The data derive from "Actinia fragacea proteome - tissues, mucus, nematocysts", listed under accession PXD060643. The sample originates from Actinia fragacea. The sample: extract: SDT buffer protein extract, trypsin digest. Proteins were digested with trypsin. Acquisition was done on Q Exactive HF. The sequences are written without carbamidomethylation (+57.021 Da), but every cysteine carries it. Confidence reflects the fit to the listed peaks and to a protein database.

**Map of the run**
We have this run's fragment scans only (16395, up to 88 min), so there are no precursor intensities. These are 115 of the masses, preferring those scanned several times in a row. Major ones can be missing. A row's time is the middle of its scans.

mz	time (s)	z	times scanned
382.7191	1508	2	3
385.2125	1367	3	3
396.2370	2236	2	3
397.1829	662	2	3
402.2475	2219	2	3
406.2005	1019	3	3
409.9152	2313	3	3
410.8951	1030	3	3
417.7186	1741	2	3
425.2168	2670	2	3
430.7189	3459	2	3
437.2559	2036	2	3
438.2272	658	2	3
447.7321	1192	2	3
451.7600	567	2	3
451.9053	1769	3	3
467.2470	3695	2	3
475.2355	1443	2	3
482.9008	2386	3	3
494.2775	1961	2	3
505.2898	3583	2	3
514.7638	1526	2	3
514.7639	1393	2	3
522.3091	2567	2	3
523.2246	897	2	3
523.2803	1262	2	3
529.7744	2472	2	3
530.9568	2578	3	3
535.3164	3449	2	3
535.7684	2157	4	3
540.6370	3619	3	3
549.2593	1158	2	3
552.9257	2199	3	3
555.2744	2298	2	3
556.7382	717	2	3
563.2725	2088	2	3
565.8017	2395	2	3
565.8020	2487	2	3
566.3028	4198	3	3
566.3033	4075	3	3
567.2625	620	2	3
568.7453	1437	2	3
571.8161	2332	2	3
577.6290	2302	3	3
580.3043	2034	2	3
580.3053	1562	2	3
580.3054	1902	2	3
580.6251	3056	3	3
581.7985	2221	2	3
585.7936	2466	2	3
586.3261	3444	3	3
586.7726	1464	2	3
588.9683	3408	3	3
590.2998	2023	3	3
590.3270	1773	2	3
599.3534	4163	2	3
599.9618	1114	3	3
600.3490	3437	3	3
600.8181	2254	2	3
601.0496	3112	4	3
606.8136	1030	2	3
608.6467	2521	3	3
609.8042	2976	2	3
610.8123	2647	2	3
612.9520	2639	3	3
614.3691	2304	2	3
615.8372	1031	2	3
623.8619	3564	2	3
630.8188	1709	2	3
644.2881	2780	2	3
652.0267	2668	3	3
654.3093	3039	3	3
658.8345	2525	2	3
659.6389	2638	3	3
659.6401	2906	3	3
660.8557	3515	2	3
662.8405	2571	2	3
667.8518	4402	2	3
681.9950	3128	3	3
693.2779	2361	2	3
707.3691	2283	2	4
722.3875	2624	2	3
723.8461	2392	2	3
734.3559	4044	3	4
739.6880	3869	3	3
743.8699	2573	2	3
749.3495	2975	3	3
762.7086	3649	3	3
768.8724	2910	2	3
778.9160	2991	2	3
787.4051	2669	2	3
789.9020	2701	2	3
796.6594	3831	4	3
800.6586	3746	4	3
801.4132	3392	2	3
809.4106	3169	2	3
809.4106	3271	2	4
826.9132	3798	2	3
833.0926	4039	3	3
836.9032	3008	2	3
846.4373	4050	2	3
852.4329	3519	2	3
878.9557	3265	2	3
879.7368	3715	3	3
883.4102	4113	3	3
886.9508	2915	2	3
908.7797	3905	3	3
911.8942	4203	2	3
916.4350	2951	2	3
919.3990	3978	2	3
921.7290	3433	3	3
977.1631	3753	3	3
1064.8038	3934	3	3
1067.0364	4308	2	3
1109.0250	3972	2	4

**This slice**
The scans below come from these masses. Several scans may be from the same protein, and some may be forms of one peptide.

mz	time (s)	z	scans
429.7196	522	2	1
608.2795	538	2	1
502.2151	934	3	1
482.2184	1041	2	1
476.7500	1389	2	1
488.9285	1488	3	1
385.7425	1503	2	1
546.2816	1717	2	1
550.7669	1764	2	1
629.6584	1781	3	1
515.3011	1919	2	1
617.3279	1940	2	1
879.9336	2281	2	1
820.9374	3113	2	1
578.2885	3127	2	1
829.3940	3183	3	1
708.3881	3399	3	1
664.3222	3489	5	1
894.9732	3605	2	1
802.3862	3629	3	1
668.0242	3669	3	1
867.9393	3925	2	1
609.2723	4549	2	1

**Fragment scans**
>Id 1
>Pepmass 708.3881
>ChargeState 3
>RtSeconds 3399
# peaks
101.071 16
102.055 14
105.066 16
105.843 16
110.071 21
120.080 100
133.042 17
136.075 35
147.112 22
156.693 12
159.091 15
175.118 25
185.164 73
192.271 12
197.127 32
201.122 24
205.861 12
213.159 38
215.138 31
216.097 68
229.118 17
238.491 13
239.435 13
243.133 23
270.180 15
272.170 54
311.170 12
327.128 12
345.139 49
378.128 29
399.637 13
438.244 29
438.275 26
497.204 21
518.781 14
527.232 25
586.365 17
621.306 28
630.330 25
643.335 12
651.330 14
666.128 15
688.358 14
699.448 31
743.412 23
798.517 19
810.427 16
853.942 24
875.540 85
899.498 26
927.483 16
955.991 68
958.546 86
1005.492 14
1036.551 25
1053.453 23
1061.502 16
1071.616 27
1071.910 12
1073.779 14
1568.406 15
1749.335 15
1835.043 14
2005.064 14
What each peak is: {"175.118": "y1 +R", "630.330": "y6", "743.412": "y7 +L", "899.498": "y9 +GV", "1036.551": "y10 +H", "518.781": "y10++", "810.427": "y16++", "853.942": "y17++ +S", "927.483": "y18++ +F", "955.991": "y19++ +G", "213.159": "b2 +LV", "270.180": "b3 +G", "688.358": "y13-NH3++", "185.164": "a2", "216.097": "internal SAG", "101.071": "imm Q", "102.055": "imm E", "110.071": "imm H", "120.080": "imm F"}
Shortlist: {"LVGFSAGVENLHGVLGVQNGR": 0.90}
From: procollagen-proline 3-dioxygenase (LOC116308765, A0A6P8J5V7, Actinia tenebrosa)

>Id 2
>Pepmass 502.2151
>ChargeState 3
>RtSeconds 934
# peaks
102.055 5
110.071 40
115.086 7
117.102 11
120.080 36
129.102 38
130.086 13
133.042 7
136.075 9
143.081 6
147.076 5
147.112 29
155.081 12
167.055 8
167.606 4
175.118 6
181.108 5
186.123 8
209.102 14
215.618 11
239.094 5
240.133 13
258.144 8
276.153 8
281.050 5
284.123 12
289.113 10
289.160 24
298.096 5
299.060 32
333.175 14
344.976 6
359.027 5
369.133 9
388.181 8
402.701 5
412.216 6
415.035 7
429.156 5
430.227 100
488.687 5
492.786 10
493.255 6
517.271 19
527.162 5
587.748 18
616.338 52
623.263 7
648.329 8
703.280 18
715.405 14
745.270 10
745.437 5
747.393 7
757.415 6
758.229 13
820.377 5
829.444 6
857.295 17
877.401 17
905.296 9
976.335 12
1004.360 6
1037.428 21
What each peak is: {"147.112": "y1 +K", "276.153": "y2 +E", "333.175": "y3 +G", "430.227": "y4 +P", "215.618": "y4++", "648.329": "y6 +FA", "820.377": "y8 +GD", "877.401": "y9 +G", "1037.428": "y10 +C", "587.748": "y11++ +H", "623.263": "y12++ +A", "703.280": "y13++ +C", "857.295": "b8", "429.156": "b8++", "1004.360": "b9 +F", "129.102": "y1-H2O", "130.086": "y1-NH3", "258.144": "y2-H2O", "412.216": "y4-H2O", "155.081": "internal PG", "181.108": "internal AH-CO", "209.102": "internal AH", "284.123": "internal PGE", "298.096": "internal HC", "369.133": "internal CAH", "102.055": "imm E", "110.071": "imm H", "120.080": "imm F", "133.042": "imm C(cam)"}
Shortlist: {"VCAHCGGDFAPGEK": 0.99}
From: Testin-like (LOC116301241, A0A6P8IHD7, Actinia tenebrosa)
Probably co-isolated: SSNVVIDNR (2+), giving y1 175.118, b3 289.113, y2 289.160, b4 388.181, y4 517.271, y5 616.338, y6 715.405, y7 829.444

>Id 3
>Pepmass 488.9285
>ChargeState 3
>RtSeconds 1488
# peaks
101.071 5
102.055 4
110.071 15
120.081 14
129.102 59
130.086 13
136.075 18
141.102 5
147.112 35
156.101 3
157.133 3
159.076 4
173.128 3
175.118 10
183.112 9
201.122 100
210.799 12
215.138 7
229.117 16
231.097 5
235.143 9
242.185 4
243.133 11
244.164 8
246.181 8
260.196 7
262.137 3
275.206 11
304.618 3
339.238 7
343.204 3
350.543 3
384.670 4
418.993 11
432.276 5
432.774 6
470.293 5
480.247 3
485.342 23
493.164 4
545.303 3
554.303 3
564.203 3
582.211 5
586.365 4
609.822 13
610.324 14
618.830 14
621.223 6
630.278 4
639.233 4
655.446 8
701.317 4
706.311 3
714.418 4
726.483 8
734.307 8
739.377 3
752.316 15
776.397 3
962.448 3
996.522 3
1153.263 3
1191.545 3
What each peak is: {"147.112": "y1 +K", "275.206": "y2 +K", "485.342": "y4 +PL", "655.446": "y6 +GI", "726.483": "y7 +A", "432.276": "y8++ +H", "554.303": "y10++ +ED", "618.830": "y11++ +E", "229.117": "b2 +DL", "129.102": "y1-H2O", "130.086": "y1-NH3", "545.303": "y10-H2O++", "609.822": "y11-H2O++", "201.122": "a2", "215.138": "internal LE-CO", "242.185": "internal LK", "243.133": "internal LE", "339.238": "internal PLK", "102.055": "imm E", "110.071": "imm H", "610.324": "y11-H2O++ M+1"}
Shortlist: {"DLEEDHAGIPLKK": 0.99}
From: Translation elongation factor 2-like (LOC116294198, A0A6P8HY58, Actinia tenebrosa)

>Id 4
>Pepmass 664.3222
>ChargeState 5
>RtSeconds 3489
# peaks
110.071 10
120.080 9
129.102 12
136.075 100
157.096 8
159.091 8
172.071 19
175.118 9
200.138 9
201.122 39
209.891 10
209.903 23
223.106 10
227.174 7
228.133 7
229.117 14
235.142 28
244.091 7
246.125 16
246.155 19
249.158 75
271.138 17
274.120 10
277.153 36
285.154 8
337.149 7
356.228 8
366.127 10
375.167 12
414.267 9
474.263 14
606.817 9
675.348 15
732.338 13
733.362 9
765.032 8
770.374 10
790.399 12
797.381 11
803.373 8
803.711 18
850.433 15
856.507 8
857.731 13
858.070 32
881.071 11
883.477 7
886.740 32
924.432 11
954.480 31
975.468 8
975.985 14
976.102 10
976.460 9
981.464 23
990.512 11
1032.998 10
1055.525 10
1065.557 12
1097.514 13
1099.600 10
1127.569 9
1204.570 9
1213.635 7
What each peak is: {"175.118": "y1 +R", "246.155": "y2 +A", "474.263": "y4 +VE", "850.433": "y7 +YNV", "1065.557": "y9 +SK", "606.817": "y10++ +F", "675.348": "y11++ +H", "797.381": "y13++ +ED", "975.468": "y16++ +KDL", "1032.998": "y17++ +D", "1097.514": "y18++ +E", "765.032": "y19+++ +V", "1204.570": "y20++ +D", "803.373": "y20+++", "857.731": "y21+++ +Y", "886.740": "y22+++ +S", "924.432": "y23+++ +L", "981.464": "y25+++ +GN", "277.153": "b2 +IY", "249.158": "a2", "129.102": "internal VG-CO", "157.096": "internal VG", "172.071": "internal GN", "200.138": "internal NL-CO", "201.122": "internal LS", "228.133": "internal NL", "229.117": "internal VE", "271.138": "internal VGN", "285.154": "internal GNL", "366.127": "internal SYD", "110.071": "imm H", "120.080": "imm F", "136.075": "imm Y", "803.711": "y20+++ M+1", "858.070": "y21+++ M+1"}
Shortlist: {"IYVGNLSYDVEDKDLEDHFSKYNVVEAR": 0.99}
From: Glycine-rich RNA-binding protein 2-like isoform X1 (LOC116299050, A0A6P8ICN3, Actinia tenebrosa)

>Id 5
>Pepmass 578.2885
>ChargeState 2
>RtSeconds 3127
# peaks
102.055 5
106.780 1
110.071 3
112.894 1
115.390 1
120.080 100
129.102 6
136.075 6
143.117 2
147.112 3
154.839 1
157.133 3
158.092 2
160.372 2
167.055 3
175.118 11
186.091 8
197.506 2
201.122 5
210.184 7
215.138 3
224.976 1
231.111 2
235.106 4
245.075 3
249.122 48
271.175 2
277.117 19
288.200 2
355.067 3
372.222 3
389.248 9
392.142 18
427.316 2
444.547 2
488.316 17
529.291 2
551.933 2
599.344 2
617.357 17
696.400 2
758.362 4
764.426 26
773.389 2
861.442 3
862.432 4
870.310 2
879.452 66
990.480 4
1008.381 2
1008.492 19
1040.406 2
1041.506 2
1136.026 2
What each peak is: {"175.118": "y1 +R", "288.200": "y2 +L", "389.248": "y3 +T", "488.316": "y4 +V", "617.357": "y5 +E", "764.426": "y6 +F", "879.452": "y7 +D", "1008.492": "y8 +E", "277.117": "b2 +FE", "392.142": "b3 +D", "158.092": "y1-NH3", "271.175": "y2-NH3", "372.222": "y3-NH3", "599.344": "y5-H2O", "861.442": "y7-H2O", "862.432": "y7-NH3", "990.480": "y8-H2O", "249.122": "a2", "201.122": "internal VT", "215.138": "internal TL", "245.075": "internal ED", "102.055": "imm E", "120.080": "imm F"}
Shortlist: {"FEDFEVTLR": 0.99}
From: Uncharacterized protein LOC116301420 (LOC116301420, A0A6P8IHN5, Actinia tenebrosa)

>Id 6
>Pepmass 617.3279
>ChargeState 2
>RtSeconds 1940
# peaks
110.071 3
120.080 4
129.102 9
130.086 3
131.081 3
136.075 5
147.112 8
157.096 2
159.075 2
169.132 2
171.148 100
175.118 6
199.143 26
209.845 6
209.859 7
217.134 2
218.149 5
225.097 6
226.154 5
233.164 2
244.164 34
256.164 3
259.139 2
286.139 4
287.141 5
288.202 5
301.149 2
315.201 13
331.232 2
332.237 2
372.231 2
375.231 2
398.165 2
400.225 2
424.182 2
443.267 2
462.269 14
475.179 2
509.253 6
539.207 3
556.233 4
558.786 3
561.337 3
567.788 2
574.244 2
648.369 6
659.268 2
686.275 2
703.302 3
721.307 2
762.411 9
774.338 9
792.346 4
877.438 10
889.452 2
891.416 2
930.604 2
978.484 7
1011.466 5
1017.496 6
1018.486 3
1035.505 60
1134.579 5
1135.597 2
What each peak is: -
Shortlist: none found

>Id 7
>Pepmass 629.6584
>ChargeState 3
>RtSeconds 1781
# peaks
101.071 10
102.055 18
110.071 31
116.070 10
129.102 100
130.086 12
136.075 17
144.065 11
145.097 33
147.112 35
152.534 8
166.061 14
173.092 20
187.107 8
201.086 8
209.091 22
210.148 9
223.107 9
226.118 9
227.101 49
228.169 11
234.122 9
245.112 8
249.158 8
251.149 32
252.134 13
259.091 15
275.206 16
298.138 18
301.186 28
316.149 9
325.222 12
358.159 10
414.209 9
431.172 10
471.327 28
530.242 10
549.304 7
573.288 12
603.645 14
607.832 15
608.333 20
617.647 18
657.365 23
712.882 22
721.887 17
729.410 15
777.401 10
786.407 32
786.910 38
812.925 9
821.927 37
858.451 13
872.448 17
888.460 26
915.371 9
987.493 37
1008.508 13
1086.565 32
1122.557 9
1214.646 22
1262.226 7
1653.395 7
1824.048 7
What each peak is: {"147.112": "y1 +K", "275.206": "y2 +K", "471.327": "y4 +PV", "729.410": "y6 +EE", "858.451": "y7 +E", "987.493": "y8 +E", "1086.565": "y9 +V", "1214.646": "y10 +K", "607.832": "y10++", "657.365": "y11++ +V", "721.887": "y12++ +E", "786.407": "y13++ +E", "821.927": "y14++ +A", "872.448": "y15++ +T", "144.065": "b1 +(ac)-T", "245.112": "b2 +T", "316.149": "b3 +A", "129.102": "y1-H2O", "130.086": "y1-NH3", "712.882": "y12-H2O++", "777.401": "y13-H2O++", "812.925": "y14-H2O++", "227.101": "b2-H2O", "298.138": "b3-H2O", "116.070": "a1", "145.097": "internal TA-CO", "173.092": "internal TA", "201.086": "internal AE", "228.169": "internal VK", "259.091": "internal EE", "325.222": "internal PVK", "358.159": "internal EEV", "431.172": "internal TAEE", "102.055": "imm E", "608.333": "y10++ M+1", "786.910": "y13++ M+1"}
Shortlist: {"(ac)-TTAEEVKVEEEEPVKK": 0.99}
From: Y-box-binding protein 1-like (LOC116302651, A0A6P8IMT1, Actinia tenebrosa)

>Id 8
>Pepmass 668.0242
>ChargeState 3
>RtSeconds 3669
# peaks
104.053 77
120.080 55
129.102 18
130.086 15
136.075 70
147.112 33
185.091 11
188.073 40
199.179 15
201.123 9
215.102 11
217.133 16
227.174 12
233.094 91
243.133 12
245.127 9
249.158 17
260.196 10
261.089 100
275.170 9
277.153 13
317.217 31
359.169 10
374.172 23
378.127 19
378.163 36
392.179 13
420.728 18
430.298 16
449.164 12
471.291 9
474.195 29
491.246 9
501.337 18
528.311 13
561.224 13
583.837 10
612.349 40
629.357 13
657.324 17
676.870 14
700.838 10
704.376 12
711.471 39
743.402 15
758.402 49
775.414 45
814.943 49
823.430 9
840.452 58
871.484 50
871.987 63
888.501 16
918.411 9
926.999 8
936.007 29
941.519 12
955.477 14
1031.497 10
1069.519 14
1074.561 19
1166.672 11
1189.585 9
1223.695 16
What each peak is: {"147.112": "y1 +K", "260.196": "y2 +I", "317.217": "y3 +G", "430.298": "y4 +L", "501.337": "y5 +A", "711.471": "y7 +PI", "941.519": "y9 +DD", "1166.672": "y11 +PK", "583.837": "y11++", "1223.695": "y12 +G", "612.349": "y12++", "676.870": "y13++ +E", "758.402": "y14++ +Y", "814.943": "y15++ +L", "871.484": "y16++ +L", "936.007": "y17++ +E", "261.089": "b2 +ME", "374.172": "b3 +L", "129.102": "y1-H2O", "130.086": "y1-NH3", "926.999": "y17-H2O++", "233.094": "a2", "199.179": "internal LL-CO", "227.174": "internal LL", "243.133": "internal EL", "249.158": "internal LY-CO", "277.153": "internal LY", "104.053": "imm M", "136.075": "imm Y", "871.987": "y16++ M+1"}
Shortlist: {"MELLYEGPKDDPIALGIK": 0.99}
From: Translation elongation factor 2-like (LOC116294198, A0A6P8HY58, Actinia tenebrosa)

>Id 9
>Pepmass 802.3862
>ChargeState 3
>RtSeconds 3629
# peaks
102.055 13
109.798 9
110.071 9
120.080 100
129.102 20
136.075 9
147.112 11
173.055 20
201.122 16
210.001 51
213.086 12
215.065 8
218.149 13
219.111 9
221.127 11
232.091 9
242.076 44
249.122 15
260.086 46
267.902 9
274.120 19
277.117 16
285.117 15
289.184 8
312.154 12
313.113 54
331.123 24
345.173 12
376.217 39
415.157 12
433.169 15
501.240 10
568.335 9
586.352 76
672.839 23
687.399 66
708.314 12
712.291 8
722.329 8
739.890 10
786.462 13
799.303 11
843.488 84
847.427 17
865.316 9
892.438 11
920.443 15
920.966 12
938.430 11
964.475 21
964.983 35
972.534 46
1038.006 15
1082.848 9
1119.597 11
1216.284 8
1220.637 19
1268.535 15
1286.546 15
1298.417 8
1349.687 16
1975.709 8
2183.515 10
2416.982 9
What each peak is: {"147.112": "y1 +K", "218.149": "y2 +A", "289.184": "y3 +A", "376.217": "y4 +S", "586.352": "y6 +PI", "687.399": "y7 +T", "786.462": "y8 +V", "843.488": "y9 +G", "972.534": "y10 +E", "1119.597": "y11 +F", "1220.637": "y12 +T", "1349.687": "y13 +E", "847.427": "y16++ +TDK", "920.966": "y17++ +F", "964.475": "y18++ +S", "1038.006": "y19++ +F", "173.055": "b2 +DG", "260.086": "b3 +S", "331.123": "b4 +A", "712.291": "b7 +FSF", "1286.546": "b12", "129.102": "y1-H2O", "201.122": "y2-NH3", "568.335": "y6-H2O", "242.076": "b3-H2O", "313.113": "b4-H2O", "1268.535": "b12-H2O", "232.091": "a3", "219.111": "internal AF", "221.127": "internal FT-CO", "249.122": "internal FT", "277.117": "internal FE", "345.173": "internal TDK", "102.055": "imm E", "120.080": "imm F", "964.983": "y18++ M+1"}
Shortlist: {"DGSAFSFTDKETFEGVTPISAAK": 0.99}
From: procollagen-proline 3-dioxygenase (LOC116308765, A0A6P8J5V7, Actinia tenebrosa)

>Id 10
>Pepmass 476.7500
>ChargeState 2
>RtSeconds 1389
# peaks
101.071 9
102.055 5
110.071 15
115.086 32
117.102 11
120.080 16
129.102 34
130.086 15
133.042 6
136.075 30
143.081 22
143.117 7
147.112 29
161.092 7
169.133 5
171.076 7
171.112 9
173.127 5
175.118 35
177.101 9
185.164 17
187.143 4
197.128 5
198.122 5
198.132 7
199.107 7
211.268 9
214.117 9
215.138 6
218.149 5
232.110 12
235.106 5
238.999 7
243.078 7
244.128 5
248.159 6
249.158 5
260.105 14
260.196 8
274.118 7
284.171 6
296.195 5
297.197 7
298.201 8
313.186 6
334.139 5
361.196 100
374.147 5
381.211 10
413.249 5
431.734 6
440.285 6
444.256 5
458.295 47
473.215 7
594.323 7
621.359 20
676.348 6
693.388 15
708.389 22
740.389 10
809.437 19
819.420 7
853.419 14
What each peak is: {"147.112": "y1 +K", "218.149": "y2 +A", "381.211": "y3 +Y", "594.323": "y5 +NV", "693.388": "y6 +V", "853.419": "y7 +C", "260.105": "b2 +VC", "473.215": "b4 +VN", "129.102": "y1-H2O", "130.086": "y1-NH3", "232.110": "a2", "133.042": "imm C(cam)", "136.075": "imm Y"}
Shortlist: {"VCVNVYAK": 0.99}
From: Uncharacterized protein LOC116307667 (LOC116307667, A0A6P8J2L5, Actinia tenebrosa)

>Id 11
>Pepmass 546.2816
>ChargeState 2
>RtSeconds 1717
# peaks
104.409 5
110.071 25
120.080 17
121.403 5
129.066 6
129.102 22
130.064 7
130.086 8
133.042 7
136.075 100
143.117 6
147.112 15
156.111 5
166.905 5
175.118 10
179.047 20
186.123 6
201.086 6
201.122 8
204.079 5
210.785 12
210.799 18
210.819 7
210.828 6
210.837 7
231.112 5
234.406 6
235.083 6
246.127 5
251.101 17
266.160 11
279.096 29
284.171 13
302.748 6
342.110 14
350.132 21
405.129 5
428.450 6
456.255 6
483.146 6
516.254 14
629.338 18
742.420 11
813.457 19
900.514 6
What each peak is: {"147.112": "y1 +K", "284.171": "y2 +H", "516.254": "y4 +TM", "629.338": "y5 +I", "742.420": "y6 +L", "813.457": "y7 +A", "279.096": "b2 +YD", "350.132": "b3 +A", "129.102": "y1-H2O", "130.086": "y1-NH3", "266.160": "y2-H2O", "251.101": "a2", "110.071": "imm H", "136.075": "imm Y"}
Shortlist: {"YDALITMHK": 0.99}
From: a variant or close relative of Uncharacterized protein LOC116301420 (LOC116301420, A0A6P8IHN5, Actinia tenebrosa)

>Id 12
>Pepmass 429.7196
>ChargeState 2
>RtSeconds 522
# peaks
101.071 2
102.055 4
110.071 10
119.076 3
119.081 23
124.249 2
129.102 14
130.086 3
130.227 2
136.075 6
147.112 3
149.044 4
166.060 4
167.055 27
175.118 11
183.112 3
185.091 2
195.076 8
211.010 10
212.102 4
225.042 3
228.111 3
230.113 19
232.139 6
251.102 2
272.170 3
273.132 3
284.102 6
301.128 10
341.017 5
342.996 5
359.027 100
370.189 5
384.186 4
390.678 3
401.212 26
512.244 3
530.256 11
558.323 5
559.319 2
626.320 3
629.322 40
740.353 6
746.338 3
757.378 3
What each peak is: {"175.118": "y1 +R", "272.170": "y2 +P", "629.322": "y5 +ELD", "757.378": "y6 +Q", "230.113": "b2 +TQ", "740.353": "y6-NH3", "370.189": "y6-H2O++", "212.102": "b2-H2O", "101.071": "imm Q", "102.055": "imm E"}
Shortlist: {"TQELDPR": 0.45}
From: Acyltransferase (LOC116288383, A0A6P8H6A8, Actinia tenebrosa), if the peptide is right

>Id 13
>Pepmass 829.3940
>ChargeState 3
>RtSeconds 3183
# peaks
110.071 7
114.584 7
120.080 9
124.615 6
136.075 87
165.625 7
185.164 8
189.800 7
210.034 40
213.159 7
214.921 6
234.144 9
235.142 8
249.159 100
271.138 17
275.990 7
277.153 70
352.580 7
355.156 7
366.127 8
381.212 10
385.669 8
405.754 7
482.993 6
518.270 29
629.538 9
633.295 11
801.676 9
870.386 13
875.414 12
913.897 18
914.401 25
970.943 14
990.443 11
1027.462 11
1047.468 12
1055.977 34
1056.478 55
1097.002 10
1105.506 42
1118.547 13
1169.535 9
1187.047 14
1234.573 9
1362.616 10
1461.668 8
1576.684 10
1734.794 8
What each peak is: {"234.144": "y2 +SK", "381.212": "y3 +F", "518.270": "y4 +H", "633.295": "y5 +D", "875.414": "y7 +LE", "990.443": "y8 +D", "1118.547": "y9 +K", "1362.616": "y11 +ED", "1461.668": "y12 +V", "1576.684": "y13 +D", "870.386": "y14++ +Y", "913.897": "y15++ +S", "1027.462": "y17++ +NL", "1055.977": "y18++ +G", "1105.506": "y19++ +V", "1187.047": "y20++ +Y", "277.153": "b2 +IY", "1047.468": "y18-NH3++", "1097.002": "y19-NH3++", "249.159": "a2", "271.138": "internal VGN", "366.127": "internal SYD", "110.071": "imm H", "120.080": "imm F", "136.075": "imm Y", "914.401": "y15++ M+1", "1056.478": "y18++ M+1"}
Shortlist: {"IYVGNLSYDVEDKDLEDHFSK": 0.99}
From: Glycine-rich RNA-binding protein 2-like isoform X1 (LOC116299050, A0A6P8ICN3, Actinia tenebrosa)

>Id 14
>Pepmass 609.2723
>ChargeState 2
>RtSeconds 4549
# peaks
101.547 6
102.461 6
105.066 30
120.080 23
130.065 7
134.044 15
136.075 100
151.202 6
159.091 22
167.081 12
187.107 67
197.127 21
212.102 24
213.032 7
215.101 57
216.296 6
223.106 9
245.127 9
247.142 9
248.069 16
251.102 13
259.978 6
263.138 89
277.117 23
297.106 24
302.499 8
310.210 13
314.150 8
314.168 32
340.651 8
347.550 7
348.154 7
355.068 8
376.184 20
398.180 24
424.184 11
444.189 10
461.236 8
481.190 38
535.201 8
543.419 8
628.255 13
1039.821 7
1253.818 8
What each peak is: {"134.044": "y1 +D", "297.106": "y2 +Y", "481.190": "y4 +PS", "628.255": "y5 +F", "215.101": "b2 +DV", "314.168": "b3 +V", "461.236": "b4 +F", "187.107": "a2", "223.106": "internal SY-CO", "245.127": "internal FP", "247.142": "internal VF", "251.102": "internal SY", "277.117": "internal FE", "348.154": "internal PSY", "376.184": "internal VFE", "424.184": "internal FEF", "120.080": "imm F", "136.075": "imm Y"}
Shortlist: {"DVVFEFPSYD": 0.99}
From: 40S ribosomal protein S7 (LOC116296372, A0A6P8HXZ5, Actinia tenebrosa)

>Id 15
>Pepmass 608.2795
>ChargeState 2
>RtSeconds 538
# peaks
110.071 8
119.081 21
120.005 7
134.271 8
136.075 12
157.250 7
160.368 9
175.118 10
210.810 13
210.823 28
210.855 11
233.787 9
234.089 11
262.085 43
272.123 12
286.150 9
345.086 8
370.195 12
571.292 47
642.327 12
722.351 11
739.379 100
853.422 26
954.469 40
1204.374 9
What each peak is: {"175.118": "y1 +R", "571.292": "y6", "286.150": "y6++", "642.327": "y7 +A", "739.379": "y8 +P", "370.195": "y8++", "853.422": "y9 +N", "954.469": "y10 +T", "262.085": "b2 +TC", "722.351": "y8-NH3", "234.089": "a2"}
Shortlist: {"TCTNPAPANGGR": 0.99}
From: Uncharacterized protein LOC116301420 (LOC116301420, A0A6P8IHN5, Actinia tenebrosa)

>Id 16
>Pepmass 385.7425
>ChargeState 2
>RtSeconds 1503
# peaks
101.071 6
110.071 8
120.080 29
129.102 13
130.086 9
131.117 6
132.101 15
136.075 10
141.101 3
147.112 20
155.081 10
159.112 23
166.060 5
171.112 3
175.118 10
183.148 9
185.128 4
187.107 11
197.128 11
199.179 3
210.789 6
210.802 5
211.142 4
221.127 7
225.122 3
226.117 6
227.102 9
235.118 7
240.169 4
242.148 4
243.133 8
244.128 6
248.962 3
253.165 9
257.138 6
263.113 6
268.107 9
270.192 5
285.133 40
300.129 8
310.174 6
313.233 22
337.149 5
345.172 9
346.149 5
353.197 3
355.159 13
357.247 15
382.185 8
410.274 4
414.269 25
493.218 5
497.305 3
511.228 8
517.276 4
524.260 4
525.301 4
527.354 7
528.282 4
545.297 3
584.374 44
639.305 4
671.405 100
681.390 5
What each peak is: {"147.112": "y1 +K", "357.247": "y3 +PI", "414.269": "y4 +G", "527.354": "y5 +L", "584.374": "y6 +G", "671.405": "y7 +S", "187.107": "b2 +VS", "244.128": "b3 +G", "129.102": "y1-H2O", "130.086": "y1-NH3", "226.117": "b3-H2O", "159.112": "a2"}
Shortlist: {"VSGLGPIK": 0.99}
From: procollagen-proline 3-dioxygenase (LOC116308765, A0A6P8J5V7, Actinia tenebrosa)

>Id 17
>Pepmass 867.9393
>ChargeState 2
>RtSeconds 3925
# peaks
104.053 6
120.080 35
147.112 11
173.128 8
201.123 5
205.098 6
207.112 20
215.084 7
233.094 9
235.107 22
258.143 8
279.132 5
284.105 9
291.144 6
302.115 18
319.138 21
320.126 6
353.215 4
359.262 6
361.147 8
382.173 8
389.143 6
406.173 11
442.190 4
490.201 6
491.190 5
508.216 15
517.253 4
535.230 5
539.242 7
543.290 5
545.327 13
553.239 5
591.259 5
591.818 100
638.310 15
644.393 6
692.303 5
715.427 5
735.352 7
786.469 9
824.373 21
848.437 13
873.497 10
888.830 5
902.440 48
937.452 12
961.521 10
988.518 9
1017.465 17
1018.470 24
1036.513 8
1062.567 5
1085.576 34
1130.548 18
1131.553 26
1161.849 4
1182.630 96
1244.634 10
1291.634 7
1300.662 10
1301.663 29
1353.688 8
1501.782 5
What each peak is: {"147.112": "y1 +K", "359.262": "y3 +LV", "545.327": "y5 +AD", "644.393": "y6 +V", "715.427": "y7 +A", "786.469": "y8 +A", "873.497": "y9 +S", "988.518": "y10 +D", "1085.576": "y11 +P", "543.290": "y11++", "1182.630": "y12 +P", "591.818": "y12++", "1353.688": "y14 +GN", "235.107": "b2 +SF", "382.173": "b3 +F", "553.239": "b5 +GN", "535.230": "b5-H2O", "207.112": "a2", "319.138": "internal FGN", "442.190": "internal PDSAA", "539.242": "internal PPDSAA", "120.080": "imm F"}
Shortlist: {"SFFGNPPDSAAVADLVK": 0.99}
From: Uncharacterized protein LOC116301420 (LOC116301420, A0A6P8IHN5, Actinia tenebrosa)

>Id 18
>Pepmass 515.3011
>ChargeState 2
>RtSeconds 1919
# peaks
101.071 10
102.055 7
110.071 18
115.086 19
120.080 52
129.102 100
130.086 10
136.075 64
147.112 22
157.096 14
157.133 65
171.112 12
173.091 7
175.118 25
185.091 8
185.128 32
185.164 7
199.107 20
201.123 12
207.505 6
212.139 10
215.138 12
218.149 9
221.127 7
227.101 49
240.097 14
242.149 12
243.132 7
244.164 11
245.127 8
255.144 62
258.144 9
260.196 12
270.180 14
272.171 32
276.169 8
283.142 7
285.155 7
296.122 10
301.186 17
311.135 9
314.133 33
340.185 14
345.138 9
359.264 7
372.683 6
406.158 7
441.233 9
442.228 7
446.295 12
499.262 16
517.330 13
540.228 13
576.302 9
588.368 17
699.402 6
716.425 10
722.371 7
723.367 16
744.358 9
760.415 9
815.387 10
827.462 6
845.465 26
What each peak is: {"147.112": "y1 +K", "260.196": "y2 +L", "359.264": "y3 +V", "446.295": "y4 +S", "517.330": "y5 +A", "588.368": "y6 +A", "716.425": "y7 +Q", "845.465": "y8 +E", "185.128": "b2 +AL", "442.228": "b4 +EQ", "129.102": "y1-H2O", "130.086": "y1-NH3", "699.402": "y7-NH3", "827.462": "y8-H2O", "157.133": "a2", "258.144": "internal ASV", "101.071": "imm Q", "102.055": "imm E"}
Shortlist: {"ALEQAASVLK": 0.99}
From: Gamma-soluble NSF attachment protein (LOC116298758, A0A6P8IBZ8, Actinia tenebrosa)

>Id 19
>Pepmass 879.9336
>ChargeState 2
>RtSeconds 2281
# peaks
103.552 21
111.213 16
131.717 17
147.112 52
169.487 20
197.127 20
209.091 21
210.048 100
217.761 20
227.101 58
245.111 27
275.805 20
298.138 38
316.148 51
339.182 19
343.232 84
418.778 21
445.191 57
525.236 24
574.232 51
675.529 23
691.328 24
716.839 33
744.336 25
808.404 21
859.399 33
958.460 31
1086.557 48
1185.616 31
Relative to scan 7, the neutral mass is about 128.10 Da lighter. Recurring here: scan 7's b2, b3 and y1. Shifted by that mass, divided by the ion's charge: scan 7's y4 to 343.232 (y3 here), y8 to 859.399 (y7 here), y9 to 958.460 (y8 here), y10 to 1086.557 (y9 here), y15++ to 808.404 (y14++ here).
What each peak is: {"147.112": "y1 +K", "343.232": "y3 +PV", "859.399": "y7", "958.460": "y8 +V", "1086.557": "y9 +K", "1185.616": "y10 +V", "808.404": "y14++", "245.111": "b2 +(ac)-TT", "316.148": "b3 +A", "445.191": "b4 +E", "574.232": "b5 +E", "227.101": "b2-H2O", "298.138": "b3-H2O", "197.127": "internal PV"}
Shortlist: {"(ac)-TTAEEVKVEEEEPVK": 0.99}
From: Y-box-binding protein 1-like (LOC116302651, A0A6P8IMT1, Actinia tenebrosa)

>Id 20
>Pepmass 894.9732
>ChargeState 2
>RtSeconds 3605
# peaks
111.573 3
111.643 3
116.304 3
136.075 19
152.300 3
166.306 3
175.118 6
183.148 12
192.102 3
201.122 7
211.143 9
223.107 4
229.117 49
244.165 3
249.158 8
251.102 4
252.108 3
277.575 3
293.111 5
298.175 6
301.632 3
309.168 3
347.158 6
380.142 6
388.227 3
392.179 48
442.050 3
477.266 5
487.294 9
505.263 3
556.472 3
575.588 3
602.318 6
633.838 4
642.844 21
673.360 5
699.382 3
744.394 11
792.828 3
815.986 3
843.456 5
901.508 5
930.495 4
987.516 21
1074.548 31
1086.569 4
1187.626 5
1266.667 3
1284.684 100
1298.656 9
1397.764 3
What each peak is: {"175.118": "y1 +R", "388.227": "y3 +VN", "487.294": "y4 +V", "673.360": "y6 +AD", "744.394": "y7 +A", "843.456": "y8 +V", "930.495": "y9 +S", "987.516": "y10 +G", "1074.548": "y11 +S", "1284.684": "y13 +PI", "642.844": "y13++", "1397.764": "y14 +L", "699.382": "y14++", "229.117": "b2 +VE", "392.179": "b3 +Y", "505.263": "b4 +L", "602.318": "b5 +P", "1187.626": "b12", "1266.667": "y13-H2O", "633.838": "y13-H2O++", "201.122": "a2", "477.266": "a4", "183.148": "internal LP-CO", "211.143": "internal LP", "293.111": "internal EY", "298.175": "internal PIS", "136.075": "imm Y"}
Shortlist: {"VEYLPISGSVAADVVNR": 0.90}
From: Uncharacterized protein LOC116301420 (LOC116301420, A0A6P8IHN5, Actinia tenebrosa)

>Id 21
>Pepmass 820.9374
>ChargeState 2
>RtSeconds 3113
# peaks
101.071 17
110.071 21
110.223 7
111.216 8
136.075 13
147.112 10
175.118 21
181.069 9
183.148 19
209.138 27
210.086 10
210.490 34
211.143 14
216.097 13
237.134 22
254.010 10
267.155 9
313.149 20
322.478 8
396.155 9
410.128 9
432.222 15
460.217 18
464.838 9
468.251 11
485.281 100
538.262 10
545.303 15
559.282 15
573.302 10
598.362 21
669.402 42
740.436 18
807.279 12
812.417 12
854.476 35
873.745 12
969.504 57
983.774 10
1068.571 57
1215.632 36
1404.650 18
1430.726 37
What each peak is: {"175.118": "y1 +R", "485.281": "y5", "598.362": "y6 +L", "669.402": "y7 +A", "740.436": "y8 +A", "854.476": "y9 +N", "969.504": "y10 +D", "1068.571": "y11 +V", "1215.632": "y12 +F", "1430.726": "y14 +SQ", "211.143": "b2 +LP", "573.302": "b5 +SQF", "468.251": "y5-NH3", "183.148": "a2", "545.303": "a5", "812.417": "p-NH3++", "216.097": "internal SQ", "313.149": "internal PSQ", "460.217": "internal PSQF", "559.282": "internal PSQFV", "101.071": "imm Q"}
Shortlist: {"LPSQFVDNAALPGGVR": 0.90}
From: Uncharacterized protein LOC116301420 (LOC116301420, A0A6P8IHN5, Actinia tenebrosa)

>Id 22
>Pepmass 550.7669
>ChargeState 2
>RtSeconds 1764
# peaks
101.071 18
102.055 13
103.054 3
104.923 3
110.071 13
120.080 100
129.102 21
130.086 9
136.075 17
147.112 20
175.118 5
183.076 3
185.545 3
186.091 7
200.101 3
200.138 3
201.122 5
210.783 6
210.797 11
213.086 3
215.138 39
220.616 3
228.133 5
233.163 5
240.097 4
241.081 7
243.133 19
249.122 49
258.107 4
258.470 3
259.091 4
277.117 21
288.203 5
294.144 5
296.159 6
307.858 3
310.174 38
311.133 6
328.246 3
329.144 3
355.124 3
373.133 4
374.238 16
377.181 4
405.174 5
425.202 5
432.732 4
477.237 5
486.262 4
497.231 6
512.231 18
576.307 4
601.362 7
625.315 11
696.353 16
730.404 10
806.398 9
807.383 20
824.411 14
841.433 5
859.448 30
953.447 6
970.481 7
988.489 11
What each peak is: {"147.112": "y1 +K", "310.174": "y2 +Y", "425.202": "y3 +D", "512.231": "y4 +S", "625.315": "y5 +L", "696.353": "y6 +A", "824.411": "y7 +Q", "953.447": "y8 +E", "277.117": "b2 +FE", "405.174": "b3 +Q", "129.102": "y1-H2O", "130.086": "y1-NH3", "806.398": "y7-H2O", "807.383": "y7-NH3", "249.122": "a2", "377.181": "a3", "200.101": "internal QA", "201.122": "internal LS", "240.097": "internal EQ-H2O", "258.107": "internal EQ", "311.133": "internal EQA-H2O", "329.144": "internal EQA", "101.071": "imm Q", "102.055": "imm E", "120.080": "imm F", "136.075": "imm Y"}
Shortlist: {"FEQALSDYK": 0.99}
From: procollagen-proline 3-dioxygenase (LOC116308765, A0A6P8J5V7, Actinia tenebrosa)
Probably co-isolated: LEEENINLK (2+), giving b2 243.133, y3 374.238, y5 601.362, y6 730.404, y7 859.448, y8 988.489

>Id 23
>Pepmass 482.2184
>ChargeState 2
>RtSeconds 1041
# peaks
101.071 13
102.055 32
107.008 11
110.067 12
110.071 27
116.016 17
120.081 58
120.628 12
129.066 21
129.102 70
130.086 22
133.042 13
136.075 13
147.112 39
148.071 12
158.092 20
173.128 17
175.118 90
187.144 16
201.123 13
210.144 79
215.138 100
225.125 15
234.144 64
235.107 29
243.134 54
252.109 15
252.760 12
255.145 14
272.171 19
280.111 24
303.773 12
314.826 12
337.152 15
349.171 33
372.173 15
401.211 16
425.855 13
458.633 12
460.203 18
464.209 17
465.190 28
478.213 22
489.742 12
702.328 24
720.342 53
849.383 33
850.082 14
What each peak is: -
Shortlist: unknown

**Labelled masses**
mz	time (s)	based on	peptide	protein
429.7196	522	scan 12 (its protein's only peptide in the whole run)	TQELDPR (only a guess)	Acyltransferase (A0A6P8H6A8), if the peptide is right (rests on one peptide)
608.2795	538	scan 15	TCTNPAPANGGR	Uncharacterized protein LOC116301420 (A0A6P8IHN5)
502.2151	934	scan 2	VCAHCGGDFAPGEK	Testin-like (A0A6P8IHD7)
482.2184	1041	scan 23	unknown	-
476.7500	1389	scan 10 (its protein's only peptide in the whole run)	VCVNVYAK	Uncharacterized protein LOC116307667 (A0A6P8J2L5) (rests on one peptide)
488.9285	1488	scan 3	DLEEDHAGIPLKK	Translation elongation factor 2-like (A0A6P8HY58)
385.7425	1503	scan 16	VSGLGPIK	procollagen-proline 3-dioxygenase (A0A6P8J5V7)
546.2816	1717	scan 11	YDALITMHK	a variant or close relative of Uncharacterized protein LOC116301420 (A0A6P8IHN5)
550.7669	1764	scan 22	FEQALSDYK	procollagen-proline 3-dioxygenase (A0A6P8J5V7)
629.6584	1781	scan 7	(ac)-TTAEEVKVEEEEPVKK	Y-box-binding protein 1-like (A0A6P8IMT1)
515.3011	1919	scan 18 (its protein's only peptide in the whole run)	ALEQAASVLK	Gamma-soluble NSF attachment protein (A0A6P8IBZ8) (rests on one peptide)
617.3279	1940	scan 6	unknown	-
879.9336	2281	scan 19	(ac)-TTAEEVKVEEEEPVK	Y-box-binding protein 1-like (A0A6P8IMT1)
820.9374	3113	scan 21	LPSQFVDNAALPGGVR	Uncharacterized protein LOC116301420 (A0A6P8IHN5)
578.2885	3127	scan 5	FEDFEVTLR	Uncharacterized protein LOC116301420 (A0A6P8IHN5)
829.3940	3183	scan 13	IYVGNLSYDVEDKDLEDHFSK	Glycine-rich RNA-binding protein 2-like isoform X1 (A0A6P8ICN3)
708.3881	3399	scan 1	LVGFSAGVENLHGVLGVQNGR	procollagen-proline 3-dioxygenase (A0A6P8J5V7)
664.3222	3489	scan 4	IYVGNLSYDVEDKDLEDHFSKYNVVEAR	Glycine-rich RNA-binding protein 2-like isoform X1 (A0A6P8ICN3)
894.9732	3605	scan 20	VEYLPISGSVAADVVNR	Uncharacterized protein LOC116301420 (A0A6P8IHN5)
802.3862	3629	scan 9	DGSAFSFTDKETFEGVTPISAAK	procollagen-proline 3-dioxygenase (A0A6P8J5V7)
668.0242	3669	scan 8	MELLYEGPKDDPIALGIK	Translation elongation factor 2-like (A0A6P8HY58)
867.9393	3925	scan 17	SFFGNPPDSAAVADLVK	Uncharacterized protein LOC116301420 (A0A6P8IHN5)
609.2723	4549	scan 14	DVVFEFPSYD	40S ribosomal protein S7 (A0A6P8HXZ5)

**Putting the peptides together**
- Scans 1, 9, 16 and 22: 4 peptides of procollagen-proline 3-dioxygenase (LOC116308765, A0A6P8J5V7, Actinia tenebrosa). These scans cover residues 58-66, 413-420, 490-512 and 646-666 of its 716 residues.
- Scans 3 and 8: 2 peptides of Translation elongation factor 2-like (LOC116294198, A0A6P8HY58, Actinia tenebrosa). These scans cover residues 352-369 and 543-555 of its 841 residues.
- Scans 4 and 13: 2 peptides of Glycine-rich RNA-binding protein 2-like isoform X1 (LOC116299050, A0A6P8ICN3, Actinia tenebrosa). These scans cover residues 8-35 of its 180 residues.
- Scans 5, 11, 15, 17, 20 and 21: 6 peptides of Uncharacterized protein LOC116301420 (LOC116301420, A0A6P8IHN5, Actinia tenebrosa) or of its close relatives.
- Scans 7 and 19: 2 peptides of Y-box-binding protein 1-like (LOC116302651, A0A6P8IMT1, Actinia tenebrosa). These scans cover residues 2-17 of its 284 residues.